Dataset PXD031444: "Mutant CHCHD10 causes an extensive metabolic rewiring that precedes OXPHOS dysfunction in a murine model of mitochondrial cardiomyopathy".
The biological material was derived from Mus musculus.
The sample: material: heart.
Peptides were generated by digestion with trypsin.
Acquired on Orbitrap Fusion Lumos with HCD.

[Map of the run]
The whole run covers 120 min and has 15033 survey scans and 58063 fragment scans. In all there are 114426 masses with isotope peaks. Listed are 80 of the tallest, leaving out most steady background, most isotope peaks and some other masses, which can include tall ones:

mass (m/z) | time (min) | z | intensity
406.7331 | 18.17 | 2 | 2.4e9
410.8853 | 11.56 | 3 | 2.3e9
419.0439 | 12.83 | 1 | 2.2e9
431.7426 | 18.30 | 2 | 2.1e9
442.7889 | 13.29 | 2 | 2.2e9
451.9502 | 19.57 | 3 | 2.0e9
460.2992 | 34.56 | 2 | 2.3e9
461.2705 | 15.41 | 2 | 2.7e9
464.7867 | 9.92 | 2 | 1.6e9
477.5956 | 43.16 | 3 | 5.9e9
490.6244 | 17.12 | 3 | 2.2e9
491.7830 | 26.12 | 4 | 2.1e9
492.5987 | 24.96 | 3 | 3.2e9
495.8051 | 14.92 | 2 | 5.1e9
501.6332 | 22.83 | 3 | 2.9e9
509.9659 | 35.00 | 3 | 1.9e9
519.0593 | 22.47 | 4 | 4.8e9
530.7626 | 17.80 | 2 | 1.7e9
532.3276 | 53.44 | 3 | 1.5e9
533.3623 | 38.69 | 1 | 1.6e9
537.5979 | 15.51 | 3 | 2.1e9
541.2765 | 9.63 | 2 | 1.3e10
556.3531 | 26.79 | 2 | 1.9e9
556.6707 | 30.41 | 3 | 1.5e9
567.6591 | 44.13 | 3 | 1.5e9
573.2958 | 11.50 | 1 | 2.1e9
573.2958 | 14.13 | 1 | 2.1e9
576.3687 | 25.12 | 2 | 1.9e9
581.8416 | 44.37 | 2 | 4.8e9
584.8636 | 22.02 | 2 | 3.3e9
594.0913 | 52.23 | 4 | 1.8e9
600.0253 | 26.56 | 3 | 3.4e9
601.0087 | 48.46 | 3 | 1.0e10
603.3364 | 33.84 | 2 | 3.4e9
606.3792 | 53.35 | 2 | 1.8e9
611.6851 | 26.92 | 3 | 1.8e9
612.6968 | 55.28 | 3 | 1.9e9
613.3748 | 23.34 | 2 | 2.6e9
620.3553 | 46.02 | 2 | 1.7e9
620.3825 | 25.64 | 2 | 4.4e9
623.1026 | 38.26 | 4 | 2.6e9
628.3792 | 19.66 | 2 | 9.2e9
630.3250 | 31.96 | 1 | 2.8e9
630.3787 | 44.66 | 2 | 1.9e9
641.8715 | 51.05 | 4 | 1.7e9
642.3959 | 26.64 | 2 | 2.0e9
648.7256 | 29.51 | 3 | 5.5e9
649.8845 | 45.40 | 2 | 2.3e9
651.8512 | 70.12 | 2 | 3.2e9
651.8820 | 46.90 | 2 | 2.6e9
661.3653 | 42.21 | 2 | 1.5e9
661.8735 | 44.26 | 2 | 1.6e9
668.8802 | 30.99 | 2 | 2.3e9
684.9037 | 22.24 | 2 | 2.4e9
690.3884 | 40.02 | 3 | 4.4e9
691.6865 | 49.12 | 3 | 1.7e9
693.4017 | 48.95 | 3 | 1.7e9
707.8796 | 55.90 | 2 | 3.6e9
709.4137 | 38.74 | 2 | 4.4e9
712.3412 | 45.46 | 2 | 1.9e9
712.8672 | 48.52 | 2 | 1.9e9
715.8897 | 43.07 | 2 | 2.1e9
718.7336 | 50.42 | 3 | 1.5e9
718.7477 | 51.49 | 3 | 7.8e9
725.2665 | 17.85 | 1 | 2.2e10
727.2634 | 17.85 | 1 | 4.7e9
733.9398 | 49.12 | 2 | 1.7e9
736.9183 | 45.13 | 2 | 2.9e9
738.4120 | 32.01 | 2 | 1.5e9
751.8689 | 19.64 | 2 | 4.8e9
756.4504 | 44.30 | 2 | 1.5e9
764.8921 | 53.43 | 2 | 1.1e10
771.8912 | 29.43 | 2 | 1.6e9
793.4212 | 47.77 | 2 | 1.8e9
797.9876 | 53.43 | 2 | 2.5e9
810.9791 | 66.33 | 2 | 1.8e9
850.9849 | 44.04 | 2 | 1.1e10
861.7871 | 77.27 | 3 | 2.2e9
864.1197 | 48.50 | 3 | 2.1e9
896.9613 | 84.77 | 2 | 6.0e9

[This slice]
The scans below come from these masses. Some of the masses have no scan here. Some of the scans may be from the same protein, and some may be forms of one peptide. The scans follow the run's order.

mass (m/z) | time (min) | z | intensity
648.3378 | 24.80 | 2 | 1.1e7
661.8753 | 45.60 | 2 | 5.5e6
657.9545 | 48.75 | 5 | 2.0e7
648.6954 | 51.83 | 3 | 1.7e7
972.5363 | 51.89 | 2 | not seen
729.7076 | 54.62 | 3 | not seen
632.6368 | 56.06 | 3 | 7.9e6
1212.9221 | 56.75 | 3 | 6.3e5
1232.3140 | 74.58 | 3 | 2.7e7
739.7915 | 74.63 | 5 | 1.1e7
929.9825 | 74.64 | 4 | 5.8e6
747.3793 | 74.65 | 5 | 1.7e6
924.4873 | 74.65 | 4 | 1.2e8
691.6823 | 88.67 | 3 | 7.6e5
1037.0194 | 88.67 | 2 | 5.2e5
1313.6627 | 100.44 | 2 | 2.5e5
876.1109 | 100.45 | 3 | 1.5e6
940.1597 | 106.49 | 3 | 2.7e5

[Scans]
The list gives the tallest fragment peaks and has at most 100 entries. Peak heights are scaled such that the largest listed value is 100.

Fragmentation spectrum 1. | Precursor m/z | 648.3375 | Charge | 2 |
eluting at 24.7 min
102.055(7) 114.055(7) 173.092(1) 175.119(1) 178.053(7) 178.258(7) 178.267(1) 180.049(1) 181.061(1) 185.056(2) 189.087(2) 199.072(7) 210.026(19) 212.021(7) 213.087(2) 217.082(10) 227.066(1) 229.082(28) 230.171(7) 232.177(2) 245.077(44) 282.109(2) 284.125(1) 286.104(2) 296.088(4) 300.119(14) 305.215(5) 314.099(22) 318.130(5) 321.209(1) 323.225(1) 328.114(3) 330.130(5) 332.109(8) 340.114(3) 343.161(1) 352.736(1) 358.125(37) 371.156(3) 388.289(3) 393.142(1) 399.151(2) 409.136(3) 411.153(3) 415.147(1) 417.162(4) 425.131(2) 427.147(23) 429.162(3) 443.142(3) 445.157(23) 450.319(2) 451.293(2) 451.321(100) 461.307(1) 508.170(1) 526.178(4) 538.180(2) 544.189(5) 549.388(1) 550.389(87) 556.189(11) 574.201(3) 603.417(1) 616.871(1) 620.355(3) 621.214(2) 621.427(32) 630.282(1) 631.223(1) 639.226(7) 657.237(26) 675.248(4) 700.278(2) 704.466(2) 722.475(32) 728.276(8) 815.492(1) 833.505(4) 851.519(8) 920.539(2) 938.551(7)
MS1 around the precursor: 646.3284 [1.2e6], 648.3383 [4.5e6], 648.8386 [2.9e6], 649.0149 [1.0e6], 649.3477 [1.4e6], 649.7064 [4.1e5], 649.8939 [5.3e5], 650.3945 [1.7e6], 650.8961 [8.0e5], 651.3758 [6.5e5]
ID: (ac)-ADESETAVK(tmtpro) 99%
Labelled peaks: Imm-E = 102.06, b1+ = 114.06, TA internal = 173.09, ES-CO internal = 189.09, ES-H2O internal = 199.07, ES internal = 217.08, DE-H2O internal = 227.07, b2+ = 229.08, DE internal = 245.08, SET-H2O internal = 300.12, intact tag = 305.22, DES-H2O internal = 314.10, SET internal = 318.13, a3+ = 330.13, DES internal = 332.11, b3-H2O+ = 340.11, y4-H2O++ = 352.74, b3+ = 358.13, a4+ = 417.16, b4-H2O+ = 427.15, b4+ = 445.16, y1+ = 451.32, y2+ = 550.39, b5-H2O+ = 556.19, b5+ = 574.20, y3-H2O+ = 603.42, y3+ = 621.43, b6-H2O+ = 657.24, b6+ = 675.25, y4-H2O+ = 704.47, y4+ = 722.48, b7-H2O+ = 728.28, y5-H2O+ = 833.51, y5+ = 851.52, y6-H2O+ = 920.54, y6+ = 938.55

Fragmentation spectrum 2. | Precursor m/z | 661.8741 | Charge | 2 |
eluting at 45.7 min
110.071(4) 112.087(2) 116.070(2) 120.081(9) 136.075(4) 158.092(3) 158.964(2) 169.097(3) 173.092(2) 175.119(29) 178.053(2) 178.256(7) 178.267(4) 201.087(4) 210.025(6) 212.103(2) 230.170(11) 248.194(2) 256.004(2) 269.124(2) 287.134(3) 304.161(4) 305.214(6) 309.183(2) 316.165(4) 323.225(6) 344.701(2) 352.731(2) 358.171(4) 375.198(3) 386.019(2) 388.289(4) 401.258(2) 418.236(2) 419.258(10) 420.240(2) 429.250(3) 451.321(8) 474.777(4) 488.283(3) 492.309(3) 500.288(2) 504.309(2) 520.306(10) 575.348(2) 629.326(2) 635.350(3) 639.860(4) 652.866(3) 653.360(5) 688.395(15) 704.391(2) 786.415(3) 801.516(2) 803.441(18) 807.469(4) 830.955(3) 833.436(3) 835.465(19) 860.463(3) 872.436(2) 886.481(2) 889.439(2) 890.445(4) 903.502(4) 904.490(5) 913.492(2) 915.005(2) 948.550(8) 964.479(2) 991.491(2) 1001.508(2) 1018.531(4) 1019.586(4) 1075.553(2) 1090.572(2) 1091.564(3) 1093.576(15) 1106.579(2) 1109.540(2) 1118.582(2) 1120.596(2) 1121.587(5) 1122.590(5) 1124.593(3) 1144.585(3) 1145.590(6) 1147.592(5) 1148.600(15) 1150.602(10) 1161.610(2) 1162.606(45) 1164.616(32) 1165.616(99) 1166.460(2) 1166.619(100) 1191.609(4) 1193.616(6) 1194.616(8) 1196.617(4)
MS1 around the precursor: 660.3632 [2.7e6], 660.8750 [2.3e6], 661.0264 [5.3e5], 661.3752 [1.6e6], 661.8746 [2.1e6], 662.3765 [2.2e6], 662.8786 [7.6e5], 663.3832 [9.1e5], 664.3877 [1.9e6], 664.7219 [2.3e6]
ID: (tmtpro)-NTPAFLAER 99%
Labelled peaks: Imm-R-NH3 = 112.09, Imm-F = 120.08, y1-NH3+ = 158.09, y1+ = 175.12, y2-NH3+ = 287.13, y2+ = 304.16, intact tag = 305.21, PAF internal = 316.17, y3-NH3+ = 358.17, y3+ = 375.20, b1+ = 419.26, PAFL internal = 429.25, y4+ = 488.28, a2+ = 492.31, PAFLA internal = 500.29, b2+ = 520.31, PAFLAE internal = 629.33, y5+ = 635.35, prec-H2O++ = 652.87, prec-NH3++ = 653.36, b4+ = 688.40, y7-NH3+ = 786.42, y7+ = 803.44, a5+ = 807.47, b5+ = 835.47, y8-H2O+ = 886.48, y8+ = 904.49, b6+ = 948.55, b7+ = 1019.59

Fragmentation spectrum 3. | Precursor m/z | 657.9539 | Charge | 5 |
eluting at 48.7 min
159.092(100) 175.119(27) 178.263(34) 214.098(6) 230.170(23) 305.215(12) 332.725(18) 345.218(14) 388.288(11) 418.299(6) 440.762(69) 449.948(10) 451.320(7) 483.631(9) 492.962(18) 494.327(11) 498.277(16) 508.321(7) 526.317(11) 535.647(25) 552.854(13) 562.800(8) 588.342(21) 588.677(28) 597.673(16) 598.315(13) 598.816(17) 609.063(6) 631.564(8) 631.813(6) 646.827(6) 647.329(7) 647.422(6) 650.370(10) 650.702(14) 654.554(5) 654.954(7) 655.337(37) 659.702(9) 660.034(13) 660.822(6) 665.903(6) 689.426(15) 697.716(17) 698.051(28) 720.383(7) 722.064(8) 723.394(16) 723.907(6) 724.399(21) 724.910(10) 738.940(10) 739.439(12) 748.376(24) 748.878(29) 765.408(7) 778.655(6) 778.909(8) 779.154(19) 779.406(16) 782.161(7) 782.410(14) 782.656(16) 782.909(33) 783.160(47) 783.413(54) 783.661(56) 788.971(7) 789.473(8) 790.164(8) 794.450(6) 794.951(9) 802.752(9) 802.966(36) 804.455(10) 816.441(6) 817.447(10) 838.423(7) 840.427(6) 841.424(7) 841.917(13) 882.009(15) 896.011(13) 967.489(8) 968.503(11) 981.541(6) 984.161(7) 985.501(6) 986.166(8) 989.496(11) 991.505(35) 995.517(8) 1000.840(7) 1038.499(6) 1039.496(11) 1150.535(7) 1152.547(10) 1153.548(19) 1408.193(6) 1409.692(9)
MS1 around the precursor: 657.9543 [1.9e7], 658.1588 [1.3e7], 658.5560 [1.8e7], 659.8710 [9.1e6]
ID: (tmtpro)-IRDK(tmtpro)PEEQWWNAEDSEGK(tmtpro)R 99%
Labelled peaks: Imm-W = 159.09, y1+ = 175.12, intact tag = 305.22, y3++ = 332.73, b3++ = 345.22, b1+ = 418.30, y5++ = 440.76, b6+++ = 449.95, b7+++ = 492.96, y6++ = 498.28, b8+++ = 535.65, b4-NH3++ = 552.85, y7++ = 562.80, b9+++ = 597.67, y8++ = 598.32, y8++ iso1 = 598.82, y9-NH3++ = 646.83, y9-NH3++ iso1 = 647.33, y3-NH3+ = 647.42, prec-NH3^5 = 654.55, y9++ = 655.34, b10+++ = 659.70, b10+++ iso1 = 660.03, b6-NH3++ = 665.90, b3+ = 689.43, b11+++ = 697.72, b11+++ iso1 = 698.05, b7++ = 738.94, b7++ iso1 = 739.44, y10++ = 748.38, y10++ iso1 = 748.88, b8-NH3++ = 794.45, b8-NH3++ iso1 = 794.95, b14+++ = 802.75, b8++ = 802.97, y11++ = 841.42, b9++ = 896.01

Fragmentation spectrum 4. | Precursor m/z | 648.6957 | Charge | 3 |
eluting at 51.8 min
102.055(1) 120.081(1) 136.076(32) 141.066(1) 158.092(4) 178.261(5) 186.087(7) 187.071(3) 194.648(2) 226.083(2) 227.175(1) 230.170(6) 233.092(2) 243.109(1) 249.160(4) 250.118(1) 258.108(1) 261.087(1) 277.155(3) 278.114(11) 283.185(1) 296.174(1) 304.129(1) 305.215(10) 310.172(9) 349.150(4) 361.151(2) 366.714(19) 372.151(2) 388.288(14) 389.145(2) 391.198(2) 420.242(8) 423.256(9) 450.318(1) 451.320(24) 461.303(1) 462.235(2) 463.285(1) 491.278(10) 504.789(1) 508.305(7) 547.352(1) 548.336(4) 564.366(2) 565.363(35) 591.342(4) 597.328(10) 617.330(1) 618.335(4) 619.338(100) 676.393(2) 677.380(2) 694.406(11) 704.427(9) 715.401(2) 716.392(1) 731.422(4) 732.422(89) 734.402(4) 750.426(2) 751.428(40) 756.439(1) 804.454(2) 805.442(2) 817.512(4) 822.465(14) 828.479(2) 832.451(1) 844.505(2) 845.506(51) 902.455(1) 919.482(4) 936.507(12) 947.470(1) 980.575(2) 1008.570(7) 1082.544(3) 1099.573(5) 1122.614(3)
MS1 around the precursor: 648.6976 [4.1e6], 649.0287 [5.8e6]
ID: (tmtpro)-DAQILYNAGENK(tmtpro) 99%
Labelled peaks: Imm-E = 102.06, Imm-Y = 136.08, NA-CO internal = 158.09, NA internal = 186.09, GE internal = 187.07, IL internal = 227.18, NAG internal = 243.11, LY-CO internal = 249.16, YN-CO internal = 250.12, AGE internal = 258.11, LY internal = 277.16, YN internal = 278.11, y2++ = 283.19, intact tag = 305.22, YNA internal = 349.15, NAGE internal = 372.15, LYN internal = 391.20, b1+ = 420.24, y1+ = 451.32, LYNA internal = 462.24, a2+ = 463.29, b2+ = 491.28, y2-H2O+ = 547.35, y2-NH3+ = 548.34, y2+ = 565.36, a3+ = 591.34, b3+ = 619.34, y3-H2O+ = 676.39, y3-NH3+ = 677.38, y3+ = 694.41, a4+ = 704.43, b4-NH3+ = 715.40, b4+ = 732.42, y4-NH3+ = 734.40, y4+ = 751.43, y5-H2O+ = 804.45, y5-NH3+ = 805.44, a5+ = 817.51, y5+ = 822.47, b5-NH3+ = 828.48, b5+ = 845.51, y6-NH3+ = 919.48, y6+ = 936.51, a6+ = 980.58, b6+ = 1008.57, y7-NH3+ = 1082.54, y7+ = 1099.57, b7+ = 1122.61

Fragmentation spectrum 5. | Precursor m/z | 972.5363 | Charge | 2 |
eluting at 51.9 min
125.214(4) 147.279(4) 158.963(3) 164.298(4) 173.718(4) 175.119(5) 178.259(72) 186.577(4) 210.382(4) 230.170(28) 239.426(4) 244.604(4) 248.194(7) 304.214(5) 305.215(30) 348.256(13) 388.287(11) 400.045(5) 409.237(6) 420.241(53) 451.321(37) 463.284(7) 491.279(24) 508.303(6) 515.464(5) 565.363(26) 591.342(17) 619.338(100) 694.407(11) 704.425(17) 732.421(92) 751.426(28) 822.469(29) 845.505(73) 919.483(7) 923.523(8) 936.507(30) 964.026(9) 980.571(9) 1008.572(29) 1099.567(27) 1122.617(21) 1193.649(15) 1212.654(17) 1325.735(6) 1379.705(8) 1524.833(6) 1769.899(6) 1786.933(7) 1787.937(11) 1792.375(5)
The same neutral mass as scan 4, in a different charge state and at about the same time. The peaks in common include that scan's b7+, y1+, y2+, y3+, y4+, y5+, y6+ and y7+.
ID: (tmtpro)-DAQILYNAGENK(tmtpro) 99%
Labelled peaks: intact tag = 305.22, b1+ = 420.24, y1+ = 451.32, a2+ = 463.28, b2+ = 491.28, y2+ = 565.36, a3+ = 591.34, b3+ = 619.34, y3+ = 694.41, a4+ = 704.43, b4+ = 732.42, y4+ = 751.43, y5+ = 822.47, b5+ = 845.51, y6-NH3+ = 919.48, y6+ = 936.51, prec-NH3++ = 964.03, a6+ = 980.57, b6+ = 1008.57, y7+ = 1099.57, b7+ = 1122.62, b8+ = 1193.65, y8+ = 1212.65, y9+ = 1325.74, b10+ = 1379.71, y11+ = 1524.83

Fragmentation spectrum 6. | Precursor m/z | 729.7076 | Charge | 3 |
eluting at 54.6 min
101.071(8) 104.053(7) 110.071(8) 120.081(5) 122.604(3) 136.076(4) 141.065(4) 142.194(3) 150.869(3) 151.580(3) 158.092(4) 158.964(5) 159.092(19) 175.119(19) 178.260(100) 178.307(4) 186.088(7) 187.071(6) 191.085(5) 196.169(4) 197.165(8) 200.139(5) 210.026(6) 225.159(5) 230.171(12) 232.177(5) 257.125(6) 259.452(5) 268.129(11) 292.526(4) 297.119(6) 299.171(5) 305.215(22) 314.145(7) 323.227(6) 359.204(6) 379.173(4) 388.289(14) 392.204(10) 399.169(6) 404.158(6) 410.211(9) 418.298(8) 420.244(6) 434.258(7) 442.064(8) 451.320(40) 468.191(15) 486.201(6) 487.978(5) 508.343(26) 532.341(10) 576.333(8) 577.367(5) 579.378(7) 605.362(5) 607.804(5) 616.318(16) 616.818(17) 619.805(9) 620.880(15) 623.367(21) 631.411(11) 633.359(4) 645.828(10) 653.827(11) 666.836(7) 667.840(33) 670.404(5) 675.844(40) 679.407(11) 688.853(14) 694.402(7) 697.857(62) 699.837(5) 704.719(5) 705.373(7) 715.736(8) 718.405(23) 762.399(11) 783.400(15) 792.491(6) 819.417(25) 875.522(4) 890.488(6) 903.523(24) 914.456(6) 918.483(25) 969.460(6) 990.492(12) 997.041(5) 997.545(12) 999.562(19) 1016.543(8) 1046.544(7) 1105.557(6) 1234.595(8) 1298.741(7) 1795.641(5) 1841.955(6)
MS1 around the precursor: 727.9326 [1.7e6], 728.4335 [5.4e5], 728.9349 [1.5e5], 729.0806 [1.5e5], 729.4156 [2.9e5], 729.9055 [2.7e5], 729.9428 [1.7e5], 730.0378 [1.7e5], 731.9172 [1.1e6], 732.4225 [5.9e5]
ID: (tmtpro)-INVSGQWEGEC(cam)N(deam)GK(tmtpro) 99%
Labelled peaks: Imm-Q = 101.07, Imm-W = 159.09, intact tag = 305.22, y4++ = 392.20, b1+ = 418.30, y1+ = 451.32, y2+ = 508.34, b2+ = 532.34, y3-H2O+ = 605.36, y3+ = 623.37, b3+ = 631.41, y4+ = 783.40, a6+ = 875.52, b6+ = 903.52, y6+ = 969.46

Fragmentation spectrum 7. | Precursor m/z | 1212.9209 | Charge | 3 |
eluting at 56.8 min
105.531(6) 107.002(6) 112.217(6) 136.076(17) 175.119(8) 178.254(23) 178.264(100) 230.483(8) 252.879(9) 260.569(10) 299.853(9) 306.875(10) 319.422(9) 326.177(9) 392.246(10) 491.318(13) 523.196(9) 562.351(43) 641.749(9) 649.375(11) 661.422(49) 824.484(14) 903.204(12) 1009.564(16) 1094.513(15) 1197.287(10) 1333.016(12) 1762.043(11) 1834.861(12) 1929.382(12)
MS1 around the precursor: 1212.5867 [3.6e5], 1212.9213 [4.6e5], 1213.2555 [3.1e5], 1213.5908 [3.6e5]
ID: (tmtpro)-SVAVYGQYGGYPC(cam)EGSAFETQSC(cam)K(tmtpro)PER via the M+1 peak 85% / (tmtpro)-SVAVYGQYGGYPC(cam)EGSAFETQ(deam)SC(cam)K(tmtpro)PER 5%
Deamidation and a 13C precursor both add about 1 Da.
Labelled peaks for the first candidate: Imm-Y = 136.08, y1+ = 175.12, b1+ = 392.25, b2+ = 491.32, b3+ = 562.35, b4+ = 661.42, b5+ = 824.48, b7+ = 1009.56

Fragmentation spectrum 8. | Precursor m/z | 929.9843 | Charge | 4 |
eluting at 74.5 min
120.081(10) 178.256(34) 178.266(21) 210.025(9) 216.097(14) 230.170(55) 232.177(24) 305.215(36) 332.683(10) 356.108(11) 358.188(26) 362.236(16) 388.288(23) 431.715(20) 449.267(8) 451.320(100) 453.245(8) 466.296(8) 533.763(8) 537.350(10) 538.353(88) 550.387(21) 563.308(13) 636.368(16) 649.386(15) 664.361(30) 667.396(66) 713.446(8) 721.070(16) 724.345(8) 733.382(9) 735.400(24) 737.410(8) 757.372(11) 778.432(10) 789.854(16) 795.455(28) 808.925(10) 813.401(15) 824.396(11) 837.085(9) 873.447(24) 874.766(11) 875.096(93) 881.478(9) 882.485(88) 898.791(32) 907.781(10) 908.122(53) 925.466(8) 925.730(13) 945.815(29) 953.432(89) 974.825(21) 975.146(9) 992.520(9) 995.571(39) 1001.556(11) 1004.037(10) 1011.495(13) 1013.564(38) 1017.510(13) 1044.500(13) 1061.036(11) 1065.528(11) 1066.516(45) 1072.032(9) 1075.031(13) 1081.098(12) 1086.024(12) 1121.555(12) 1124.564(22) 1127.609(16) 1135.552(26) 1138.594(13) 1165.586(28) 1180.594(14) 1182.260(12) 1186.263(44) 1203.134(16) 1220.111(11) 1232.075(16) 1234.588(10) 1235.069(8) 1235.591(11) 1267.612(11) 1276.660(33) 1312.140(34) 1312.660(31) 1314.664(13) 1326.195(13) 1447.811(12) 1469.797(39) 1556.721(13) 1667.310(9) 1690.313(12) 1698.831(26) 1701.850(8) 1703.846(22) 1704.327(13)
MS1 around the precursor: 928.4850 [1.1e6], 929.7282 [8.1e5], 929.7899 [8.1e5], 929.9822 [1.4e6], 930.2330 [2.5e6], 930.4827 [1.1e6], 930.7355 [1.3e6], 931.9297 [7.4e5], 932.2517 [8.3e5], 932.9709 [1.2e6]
ID: none found

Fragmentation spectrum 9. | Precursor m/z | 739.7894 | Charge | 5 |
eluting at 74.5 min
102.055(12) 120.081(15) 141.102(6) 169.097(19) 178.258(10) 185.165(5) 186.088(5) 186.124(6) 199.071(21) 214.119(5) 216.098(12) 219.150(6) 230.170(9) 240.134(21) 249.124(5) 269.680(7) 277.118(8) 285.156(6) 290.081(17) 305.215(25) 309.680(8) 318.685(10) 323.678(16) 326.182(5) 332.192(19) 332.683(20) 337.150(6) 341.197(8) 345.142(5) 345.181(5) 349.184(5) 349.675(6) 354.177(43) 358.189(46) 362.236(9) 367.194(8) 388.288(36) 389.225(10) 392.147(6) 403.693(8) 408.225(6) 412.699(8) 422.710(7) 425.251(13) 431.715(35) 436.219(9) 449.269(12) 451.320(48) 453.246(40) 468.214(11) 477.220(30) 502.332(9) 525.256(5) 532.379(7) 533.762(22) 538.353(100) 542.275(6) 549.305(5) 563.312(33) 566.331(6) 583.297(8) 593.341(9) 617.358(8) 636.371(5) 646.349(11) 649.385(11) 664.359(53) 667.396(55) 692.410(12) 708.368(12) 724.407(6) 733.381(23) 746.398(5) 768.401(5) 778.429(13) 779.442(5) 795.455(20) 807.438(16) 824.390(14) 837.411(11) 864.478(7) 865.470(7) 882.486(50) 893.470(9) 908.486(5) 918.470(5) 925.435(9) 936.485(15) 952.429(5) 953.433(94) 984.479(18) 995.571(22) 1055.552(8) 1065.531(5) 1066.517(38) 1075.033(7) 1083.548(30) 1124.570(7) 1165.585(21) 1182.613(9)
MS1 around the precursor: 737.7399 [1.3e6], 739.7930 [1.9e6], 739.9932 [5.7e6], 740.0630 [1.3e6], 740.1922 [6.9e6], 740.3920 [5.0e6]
ID: (tmtpro)-GSNTC(cam)ELVFEDC(cam)K(tmtpro)VPAANVLSQESK(tmtpro) 99%
Labelled peaks: Imm-E = 102.06, Imm-F = 120.08, PA-CO internal = 141.10, PA internal = 169.10, AN internal = 186.09, NV-CO internal = 186.12, NV internal = 214.12, NT internal = 216.10, PAA internal = 240.13, FE-CO internal = 249.12, y2++ = 269.68, FE internal = 277.12, ANV internal = 285.16, C(cam)E internal = 290.08, intact tag = 305.22, SQE internal = 345.14, PAAN internal = 354.18, b1+ = 362.24, y4-H2O++ = 389.23, FED internal = 392.15, b2+ = 449.27, y1+ = 451.32, PAANV internal = 453.25, K(tmtpro)V internal = 532.38, y2+ = 538.35, b3+ = 563.31, PAANVL internal = 566.33, C(cam)K(tmtpro) internal = 593.34, b4-H2O+ = 646.35, y3-H2O+ = 649.39, b4+ = 664.36, y3+ = 667.40, C(cam)K(tmtpro)V internal = 692.41, DC(cam)K(tmtpro) internal = 708.37, y11++ = 724.41, y4-NH3+ = 778.43, y4+ = 795.46, DC(cam)K(tmtpro)V internal = 807.44, b5+ = 824.39, EDC(cam)K(tmtpro) internal = 837.41, y5-H2O+ = 864.48, y5+ = 882.49, a6+ = 925.44, b6+ = 953.43, y6+ = 995.57, b7+ = 1066.52, b13++ = 1075.03, b14++ = 1124.57, b8+ = 1165.59

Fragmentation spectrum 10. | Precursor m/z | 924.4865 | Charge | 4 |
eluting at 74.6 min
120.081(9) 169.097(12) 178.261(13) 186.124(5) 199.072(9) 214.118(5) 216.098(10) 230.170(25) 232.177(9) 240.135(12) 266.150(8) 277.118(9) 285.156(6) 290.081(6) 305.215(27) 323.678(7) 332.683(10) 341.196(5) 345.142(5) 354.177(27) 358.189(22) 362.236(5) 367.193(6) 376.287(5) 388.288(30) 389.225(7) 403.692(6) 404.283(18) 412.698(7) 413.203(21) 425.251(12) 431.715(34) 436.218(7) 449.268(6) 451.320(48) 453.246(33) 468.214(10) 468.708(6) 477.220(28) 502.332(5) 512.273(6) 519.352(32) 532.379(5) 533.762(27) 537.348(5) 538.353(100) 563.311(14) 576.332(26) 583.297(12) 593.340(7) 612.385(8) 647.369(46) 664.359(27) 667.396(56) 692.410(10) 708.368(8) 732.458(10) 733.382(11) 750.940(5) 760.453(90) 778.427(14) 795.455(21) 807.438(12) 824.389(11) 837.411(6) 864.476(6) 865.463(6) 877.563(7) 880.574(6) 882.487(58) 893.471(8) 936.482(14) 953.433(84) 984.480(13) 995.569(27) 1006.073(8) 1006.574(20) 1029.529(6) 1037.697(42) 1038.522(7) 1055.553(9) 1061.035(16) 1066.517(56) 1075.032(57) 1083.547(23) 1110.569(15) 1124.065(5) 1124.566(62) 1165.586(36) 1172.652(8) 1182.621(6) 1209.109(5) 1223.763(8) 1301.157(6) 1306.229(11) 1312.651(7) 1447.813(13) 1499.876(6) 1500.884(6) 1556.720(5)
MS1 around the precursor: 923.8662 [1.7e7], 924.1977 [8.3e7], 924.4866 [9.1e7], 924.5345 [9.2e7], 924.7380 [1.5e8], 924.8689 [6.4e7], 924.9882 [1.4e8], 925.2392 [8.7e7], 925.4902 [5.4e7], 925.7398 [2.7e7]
Same neutral mass as scan 9, in a different charge state and at about the same time. Recurring here: scan 9's b13++, b14++, y1+, y2+, y3+, y4+, y5+ and y6+.
ID: (tmtpro)-GSNTC(cam)ELVFEDC(cam)K(tmtpro)VPAANVLSQESK(tmtpro) 99%
Labelled peaks: Imm-F = 120.08, PA internal = 169.10, NV-CO internal = 186.12, NV internal = 214.12, NT internal = 216.10, PAA internal = 240.14, FE internal = 277.12, ANV internal = 285.16, C(cam)E internal = 290.08, intact tag = 305.22, SQE internal = 345.14, PAAN internal = 354.18, b1+ = 362.24, y4-H2O++ = 389.23, b2+ = 449.27, y1+ = 451.32, PAANV internal = 453.25, K(tmtpro)V internal = 532.38, y2+ = 538.35, b3+ = 563.31, C(cam)K(tmtpro) internal = 593.34, b4+ = 664.36, y3+ = 667.40, C(cam)K(tmtpro)V internal = 692.41, DC(cam)K(tmtpro) internal = 708.37, y4-NH3+ = 778.43, y4+ = 795.46, DC(cam)K(tmtpro)V internal = 807.44, b5+ = 824.39, EDC(cam)K(tmtpro) internal = 837.41, y5-H2O+ = 864.48, y5-NH3+ = 865.46, y5+ = 882.49, b6+ = 953.43, y6+ = 995.57, a7+ = 1038.52, b7+ = 1066.52, b13++ = 1075.03, b14++ = 1124.57, b8+ = 1165.59, b18++ = 1301.16, b9+ = 1312.65, y11+ = 1447.81, b11+ = 1556.72
Likely co-fragmented peptide: (tmtpro)-VGDAIPSVEVFEGEPGK(tmtpro)K(tmtpro), charge 3, m/z 924.20; its peaks: b3+ = 576.33, b4+ = 647.37, b5+ = 760.45, y4+ = 1037.70, b9+ = 1172.65, y6+ = 1223.76, y8+ = 1499.88

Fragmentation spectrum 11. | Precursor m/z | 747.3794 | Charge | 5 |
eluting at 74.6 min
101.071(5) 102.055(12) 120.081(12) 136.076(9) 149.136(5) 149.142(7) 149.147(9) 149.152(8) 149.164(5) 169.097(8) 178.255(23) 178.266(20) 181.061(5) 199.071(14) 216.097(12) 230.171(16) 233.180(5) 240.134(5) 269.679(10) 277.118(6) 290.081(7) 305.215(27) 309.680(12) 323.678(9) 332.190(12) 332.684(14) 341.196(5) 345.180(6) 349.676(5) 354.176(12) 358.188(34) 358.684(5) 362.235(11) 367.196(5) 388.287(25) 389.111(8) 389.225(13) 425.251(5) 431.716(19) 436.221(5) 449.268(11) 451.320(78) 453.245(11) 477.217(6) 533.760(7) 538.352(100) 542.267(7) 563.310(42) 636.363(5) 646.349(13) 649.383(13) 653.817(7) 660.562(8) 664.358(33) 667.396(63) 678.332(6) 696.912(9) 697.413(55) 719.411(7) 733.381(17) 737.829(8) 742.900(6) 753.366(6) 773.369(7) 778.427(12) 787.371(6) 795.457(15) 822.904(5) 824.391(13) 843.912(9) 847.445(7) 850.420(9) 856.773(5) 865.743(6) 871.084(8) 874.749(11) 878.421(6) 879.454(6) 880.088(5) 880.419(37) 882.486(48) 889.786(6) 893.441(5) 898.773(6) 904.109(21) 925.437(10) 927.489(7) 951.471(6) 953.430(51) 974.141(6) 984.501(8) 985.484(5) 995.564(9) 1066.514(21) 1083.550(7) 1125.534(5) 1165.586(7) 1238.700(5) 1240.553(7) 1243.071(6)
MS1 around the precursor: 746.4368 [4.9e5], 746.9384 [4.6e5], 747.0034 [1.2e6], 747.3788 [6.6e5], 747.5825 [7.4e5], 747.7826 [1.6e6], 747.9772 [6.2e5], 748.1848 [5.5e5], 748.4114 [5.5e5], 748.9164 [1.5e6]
Against scan 10, the neutral mass is about 37.94 Da heavier. Shared peaks include scan 10's b7+, b8+, y1+, y2+, y3+, y4+, y5+ and y6+.
ID: (tmtpro)-GSNTC(cam)ELVFEDC(cam)K(tmtpro)VPAANVLSQESK(tmtpro) with a calcium ion in place of two protons (+37.947 Da); the site is not settled 90%
Labelled peaks: Imm-Q = 101.07, Imm-E = 102.06, Imm-F = 120.08, PA internal = 169.10, NT internal = 216.10, PAA internal = 240.13, y2++ = 269.68, C(cam)E internal = 290.08, intact tag = 305.22, PAAN internal = 354.18, b1+ = 362.24, y4-H2O++ = 389.23, b2+ = 449.27, y1+ = 451.32, PAANV internal = 453.25, y2+ = 538.35, b3+ = 563.31, a4+ = 636.36, b4-H2O+ = 646.35, y3-H2O+ = 649.38, b4+ = 664.36, y3+ = 667.40, y4-NH3+ = 778.43, y4+ = 795.46, b5+ = 824.39, y17+++ = 856.77, y5+ = 882.49, y18+++ = 889.79, a6+ = 925.44, y19+++ = 927.49, b6+ = 953.43, y6+ = 995.56, b7+ = 1066.51, b8+ = 1165.59

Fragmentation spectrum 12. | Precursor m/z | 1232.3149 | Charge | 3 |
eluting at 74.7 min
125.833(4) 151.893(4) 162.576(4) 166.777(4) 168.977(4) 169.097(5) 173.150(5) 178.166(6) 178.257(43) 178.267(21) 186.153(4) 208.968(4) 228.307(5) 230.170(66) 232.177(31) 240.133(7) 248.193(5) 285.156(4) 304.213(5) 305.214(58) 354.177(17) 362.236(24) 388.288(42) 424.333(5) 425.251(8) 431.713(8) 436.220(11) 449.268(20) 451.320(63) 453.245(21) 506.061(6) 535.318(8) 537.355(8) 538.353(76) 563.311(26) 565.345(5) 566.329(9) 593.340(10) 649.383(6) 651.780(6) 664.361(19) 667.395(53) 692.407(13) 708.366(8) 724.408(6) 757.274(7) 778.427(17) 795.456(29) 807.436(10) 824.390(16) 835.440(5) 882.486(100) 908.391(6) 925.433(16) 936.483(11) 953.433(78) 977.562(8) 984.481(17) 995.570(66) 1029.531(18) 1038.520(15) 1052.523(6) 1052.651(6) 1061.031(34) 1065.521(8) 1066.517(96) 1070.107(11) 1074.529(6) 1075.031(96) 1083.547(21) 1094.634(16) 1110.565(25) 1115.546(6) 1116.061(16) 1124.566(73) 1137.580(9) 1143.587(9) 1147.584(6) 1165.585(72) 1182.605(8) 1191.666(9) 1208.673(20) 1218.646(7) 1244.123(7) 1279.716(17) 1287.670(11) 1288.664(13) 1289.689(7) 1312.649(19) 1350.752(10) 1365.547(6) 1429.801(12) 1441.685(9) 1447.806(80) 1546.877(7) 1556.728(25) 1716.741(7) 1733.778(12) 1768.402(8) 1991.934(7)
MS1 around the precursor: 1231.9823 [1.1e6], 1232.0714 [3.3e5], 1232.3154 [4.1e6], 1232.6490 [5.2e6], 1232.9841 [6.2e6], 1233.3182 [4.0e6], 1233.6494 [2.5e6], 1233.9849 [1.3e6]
Same neutral mass as scan 10, in a different charge state and at about the same time. Shared peaks include scan 10's b14++, y1+, y2+, y3+, y4+, y5+, y6+ and y11+.
ID: (tmtpro)-GSNTC(cam)ELVFEDC(cam)K(tmtpro)VPAANVLSQESK(tmtpro) 99%
Labelled peaks: PA internal = 169.10, PAA internal = 240.13, ANV internal = 285.16, intact tag = 305.21, PAAN internal = 354.18, b1+ = 362.24, b2+ = 449.27, y1+ = 451.32, PAANV internal = 453.25, a3+ = 535.32, y2+ = 538.35, b3+ = 563.31, C(cam)K(tmtpro)-CO internal = 565.35, PAANVL internal = 566.33, C(cam)K(tmtpro) internal = 593.34, y3-H2O+ = 649.38, b4+ = 664.36, y3+ = 667.40, C(cam)K(tmtpro)V internal = 692.41, DC(cam)K(tmtpro) internal = 708.37, y11++ = 724.41, y4-NH3+ = 778.43, y4+ = 795.46, DC(cam)K(tmtpro)V internal = 807.44, b5+ = 824.39, y5+ = 882.49, a6+ = 925.43, b6+ = 953.43, y6-H2O+ = 977.56, y6+ = 995.57, a7+ = 1038.52, b7+ = 1066.52, y14++ = 1070.11, b13++ = 1075.03, y7+ = 1094.63, b14-NH3++ = 1116.06, b14++ = 1124.57, b8-H2O+ = 1147.58, b8+ = 1165.59, y8+ = 1208.67, b17++ = 1244.12, y9+ = 1279.72, b9+ = 1312.65, y10+ = 1350.75, y11-H2O+ = 1429.80, b10+ = 1441.69, y11+ = 1447.81, y12+ = 1546.88, b11+ = 1556.73, b12+ = 1716.74

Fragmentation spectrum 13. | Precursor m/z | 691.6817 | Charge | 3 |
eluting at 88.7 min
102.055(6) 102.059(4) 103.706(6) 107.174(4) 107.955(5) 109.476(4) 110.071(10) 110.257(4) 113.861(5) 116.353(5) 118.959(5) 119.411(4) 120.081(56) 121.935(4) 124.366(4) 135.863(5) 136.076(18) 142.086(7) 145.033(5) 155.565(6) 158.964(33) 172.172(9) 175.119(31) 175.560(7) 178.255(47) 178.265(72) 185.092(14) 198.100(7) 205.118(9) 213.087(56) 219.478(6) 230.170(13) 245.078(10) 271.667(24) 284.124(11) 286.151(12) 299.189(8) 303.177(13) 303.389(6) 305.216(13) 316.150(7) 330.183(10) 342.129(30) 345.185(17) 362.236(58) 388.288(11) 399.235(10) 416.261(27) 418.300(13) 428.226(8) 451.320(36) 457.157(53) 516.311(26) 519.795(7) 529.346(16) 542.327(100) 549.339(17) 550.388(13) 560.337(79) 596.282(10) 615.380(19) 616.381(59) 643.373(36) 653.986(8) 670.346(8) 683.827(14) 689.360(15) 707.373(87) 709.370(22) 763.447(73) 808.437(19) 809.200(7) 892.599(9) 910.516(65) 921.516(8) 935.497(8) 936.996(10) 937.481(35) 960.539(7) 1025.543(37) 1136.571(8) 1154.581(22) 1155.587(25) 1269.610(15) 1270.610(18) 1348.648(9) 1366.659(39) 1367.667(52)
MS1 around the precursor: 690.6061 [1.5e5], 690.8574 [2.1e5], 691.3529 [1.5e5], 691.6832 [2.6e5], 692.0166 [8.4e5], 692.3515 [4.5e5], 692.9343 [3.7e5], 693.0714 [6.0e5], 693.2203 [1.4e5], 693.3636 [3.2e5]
ID: (tmtpro)-GPTM(ox)PDEDFFSLIQR 99%
Labelled peaks: Imm-E = 102.06, Imm-F = 120.08, y1+ = 175.12, PD-CO internal = 185.09, PD internal = 213.09, DE internal = 245.08, y2-NH3+ = 286.15, y2+ = 303.18, intact tag = 305.22, PDE internal = 342.13, b1+ = 362.24, y3-NH3+ = 399.24, y3+ = 416.26, PDED internal = 457.16, y4+ = 529.35, b3-H2O+ = 542.33, b3+ = 560.34, y5+ = 616.38, b4-CH4SO+ = 643.37, prec-CH4SO+++ = 670.35, b4-H2O+ = 689.36, b4+ = 707.37, y6+ = 763.45, y7+ = 910.52, y8+ = 1025.54, y9-H2O+ = 1136.57, y9+ = 1154.58, y9+ iso1 = 1155.59, y10+ = 1269.61, y10+ iso1 = 1270.61, y11-H2O+ = 1348.65, y11+ = 1366.66, y11+ iso1 = 1367.67

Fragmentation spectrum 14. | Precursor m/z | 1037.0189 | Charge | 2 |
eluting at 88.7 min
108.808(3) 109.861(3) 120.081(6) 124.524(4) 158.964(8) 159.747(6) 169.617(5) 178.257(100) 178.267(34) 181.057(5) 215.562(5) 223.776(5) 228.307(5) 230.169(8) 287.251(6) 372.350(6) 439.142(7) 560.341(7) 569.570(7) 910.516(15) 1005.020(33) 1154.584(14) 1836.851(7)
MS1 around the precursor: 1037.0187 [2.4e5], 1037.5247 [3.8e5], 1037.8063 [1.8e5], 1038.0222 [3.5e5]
The same neutral mass as scan 13, at another charge and at about the same time. The peaks in common include scan 13's b3+, y7+ and y9+.
ID: (tmtpro)-GPTM(ox)PDEDFFSLIQR 60%
Labelled peaks: Imm-F = 120.08, b3+ = 560.34, y7+ = 910.52, prec-CH4SO++ = 1005.02, y9+ = 1154.58

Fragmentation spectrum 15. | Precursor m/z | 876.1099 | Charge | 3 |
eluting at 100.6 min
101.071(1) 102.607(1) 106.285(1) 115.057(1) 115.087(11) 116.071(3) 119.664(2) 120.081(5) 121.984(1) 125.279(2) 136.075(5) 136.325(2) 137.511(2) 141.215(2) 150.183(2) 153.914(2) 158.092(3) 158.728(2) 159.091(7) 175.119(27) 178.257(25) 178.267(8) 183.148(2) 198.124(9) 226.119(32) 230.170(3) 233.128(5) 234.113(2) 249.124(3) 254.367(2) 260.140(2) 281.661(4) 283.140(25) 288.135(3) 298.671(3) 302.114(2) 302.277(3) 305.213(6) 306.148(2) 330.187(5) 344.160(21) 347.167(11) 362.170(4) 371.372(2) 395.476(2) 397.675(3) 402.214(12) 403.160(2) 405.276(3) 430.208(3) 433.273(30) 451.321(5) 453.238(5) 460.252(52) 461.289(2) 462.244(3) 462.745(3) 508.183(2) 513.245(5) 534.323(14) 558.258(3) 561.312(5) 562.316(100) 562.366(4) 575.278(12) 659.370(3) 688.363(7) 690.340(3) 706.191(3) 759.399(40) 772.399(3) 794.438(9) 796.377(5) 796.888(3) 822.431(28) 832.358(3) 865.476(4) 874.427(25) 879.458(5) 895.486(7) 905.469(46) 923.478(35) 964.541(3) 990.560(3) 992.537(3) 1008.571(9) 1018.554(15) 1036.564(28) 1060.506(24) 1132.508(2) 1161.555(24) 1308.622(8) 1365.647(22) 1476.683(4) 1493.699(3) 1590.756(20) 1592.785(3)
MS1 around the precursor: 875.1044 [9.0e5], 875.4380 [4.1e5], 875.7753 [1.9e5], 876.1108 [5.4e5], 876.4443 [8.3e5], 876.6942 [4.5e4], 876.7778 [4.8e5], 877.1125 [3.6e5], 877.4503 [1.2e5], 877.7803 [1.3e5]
ID: (tmtpro)-QEPYTLPQGFTWDALDLGDR 99%
Labelled peaks: Imm-Q = 101.07, Imm-F = 120.08, Imm-Y = 136.08, y1-NH3+ = 158.09, Imm-W = 159.09, y1+ = 175.12, PQ-CO internal = 198.12, PQ internal = 226.12, FT internal = 249.12, TW-CO internal = 260.14, PQG internal = 283.14, TW internal = 288.14, WD internal = 302.11, intact tag = 305.21, GFT internal = 306.15, PYT-H2O internal = 344.16, y3+ = 347.17, PYT internal = 362.17, TWD internal = 403.16, a1+ = 405.28, PQGF internal = 430.21, b1+ = 433.27, y4+ = 460.25, a2+ = 534.32, y5-NH3+ = 558.26, b2+ = 562.32, y5+ = 575.28, b3+ = 659.37, y6+ = 688.36, y7+ = 759.40, a4+ = 794.44, b4+ = 822.43, y8+ = 874.43, a5+ = 895.49, b5-H2O+ = 905.47, b5+ = 923.48, a6+ = 1008.57, b6-H2O+ = 1018.55, b6+ = 1036.56, y9+ = 1060.51, y10+ = 1161.56, y11+ = 1308.62, y12+ = 1365.65, y13-NH3+ = 1476.68, y13+ = 1493.70, y14+ = 1590.76

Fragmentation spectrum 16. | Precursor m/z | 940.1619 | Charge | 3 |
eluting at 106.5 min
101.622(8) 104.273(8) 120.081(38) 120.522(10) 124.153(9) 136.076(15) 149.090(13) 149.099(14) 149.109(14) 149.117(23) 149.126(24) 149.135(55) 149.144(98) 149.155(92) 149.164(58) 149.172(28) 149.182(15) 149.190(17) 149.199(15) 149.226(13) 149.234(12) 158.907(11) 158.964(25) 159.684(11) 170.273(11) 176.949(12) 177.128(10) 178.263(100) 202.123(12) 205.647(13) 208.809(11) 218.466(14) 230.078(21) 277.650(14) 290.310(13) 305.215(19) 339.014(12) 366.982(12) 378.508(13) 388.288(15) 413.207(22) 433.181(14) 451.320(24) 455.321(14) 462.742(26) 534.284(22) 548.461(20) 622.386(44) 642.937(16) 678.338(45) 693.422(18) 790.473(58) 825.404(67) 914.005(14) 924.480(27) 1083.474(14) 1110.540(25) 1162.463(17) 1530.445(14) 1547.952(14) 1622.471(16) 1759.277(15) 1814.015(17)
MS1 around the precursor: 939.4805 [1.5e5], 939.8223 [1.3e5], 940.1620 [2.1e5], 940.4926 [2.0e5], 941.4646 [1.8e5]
ID: (tmtpro)-GGDSGFVADLSFLDLDNPAGNK(tmtpro) via the M+1 peak 90%
Labelled peaks: Imm-F = 120.08, intact tag = 305.22, y1+ = 451.32, b3+ = 534.28, y3+ = 622.39, b5+ = 678.34, y4+ = 693.42, y5+ = 790.47, b6+ = 825.40, b7+ = 924.48, b9+ = 1110.54

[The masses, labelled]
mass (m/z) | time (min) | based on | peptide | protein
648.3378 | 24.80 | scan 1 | (ac)-ADESETAVK(tmtpro) | Nmt1
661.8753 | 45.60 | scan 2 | (tmtpro)-NTPAFLAER | Anxa3
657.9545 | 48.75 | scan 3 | (tmtpro)-IRDK(tmtpro)PEEQWWNAEDSEGK(tmtpro)R | Crk
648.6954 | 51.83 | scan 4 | (tmtpro)-DAQILYNAGENK(tmtpro) | Anxa3
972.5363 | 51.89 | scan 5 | (tmtpro)-DAQILYNAGENK(tmtpro) | Anxa3
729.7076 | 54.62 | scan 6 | (tmtpro)-INVSGQWEGEC(cam)N(deam)GK(tmtpro) | Crk
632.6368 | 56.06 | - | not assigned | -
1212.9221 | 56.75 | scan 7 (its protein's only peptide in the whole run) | (tmtpro)-SVAVYGQYGGYPC(cam)EGSAFETQSC(cam)K(tmtpro)PER via the M+1 peak | C7 (rests on one peptide)
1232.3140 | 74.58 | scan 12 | (tmtpro)-GSNTC(cam)ELVFEDC(cam)K(tmtpro)VPAANVLSQESK(tmtpro) | Ivd
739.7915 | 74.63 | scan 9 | (tmtpro)-GSNTC(cam)ELVFEDC(cam)K(tmtpro)VPAANVLSQESK(tmtpro) | Ivd
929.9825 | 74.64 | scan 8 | not assigned | -
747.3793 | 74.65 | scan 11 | (tmtpro)-GSNTC(cam)ELVFEDC(cam)K(tmtpro)VPAANVLSQESK(tmtpro), carrying a calcium ion in place of two protons (+37.947 Da) at an undetermined site | Ivd
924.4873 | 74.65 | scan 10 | (tmtpro)-GSNTC(cam)ELVFEDC(cam)K(tmtpro)VPAANVLSQESK(tmtpro) | Ivd
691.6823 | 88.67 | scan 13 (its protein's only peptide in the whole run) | (tmtpro)-GPTM(ox)PDEDFFSLIQR | Gpsm1 (rests on one peptide)
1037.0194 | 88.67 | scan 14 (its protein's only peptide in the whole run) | (tmtpro)-GPTM(ox)PDEDFFSLIQR (uncertain) | Gpsm1, if the peptide is right (rests on one peptide)
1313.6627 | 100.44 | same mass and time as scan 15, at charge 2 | (tmtpro)-QEPYTLPQGFTWDALDLGDR | Nmt1
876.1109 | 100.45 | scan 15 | (tmtpro)-QEPYTLPQGFTWDALDLGDR | Nmt1
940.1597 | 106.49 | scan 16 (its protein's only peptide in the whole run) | (tmtpro)-GGDSGFVADLSFLDLDNPAGNK(tmtpro) via the M+1 peak | C7 (rests on one peptide)

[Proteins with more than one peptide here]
- Scans 1 and 15: 2 peptides of Glycylpeptide N-tetradecanoyltransferase 1 (Nmt1, O70310). These scans cover residues 2-10 and 147-166 of its 496 residues.
- Scans 2, 4 and 5: 2 peptides of Annexin A3 (Anxa3, O35639). These scans cover residues 178-189 and 249-257 of its 323 residues.
- Scans 3 and 6: 2 peptides of Adapter molecule crk (Crk, Q64010). These scans cover residues 161-179 and 269-282 of its 304 residues.
- Scans 7 and 16: 2 peptides of Complement component C7 (C7, D3YXF5). These scans cover residues 51-77 and 379-400 of its 845 residues.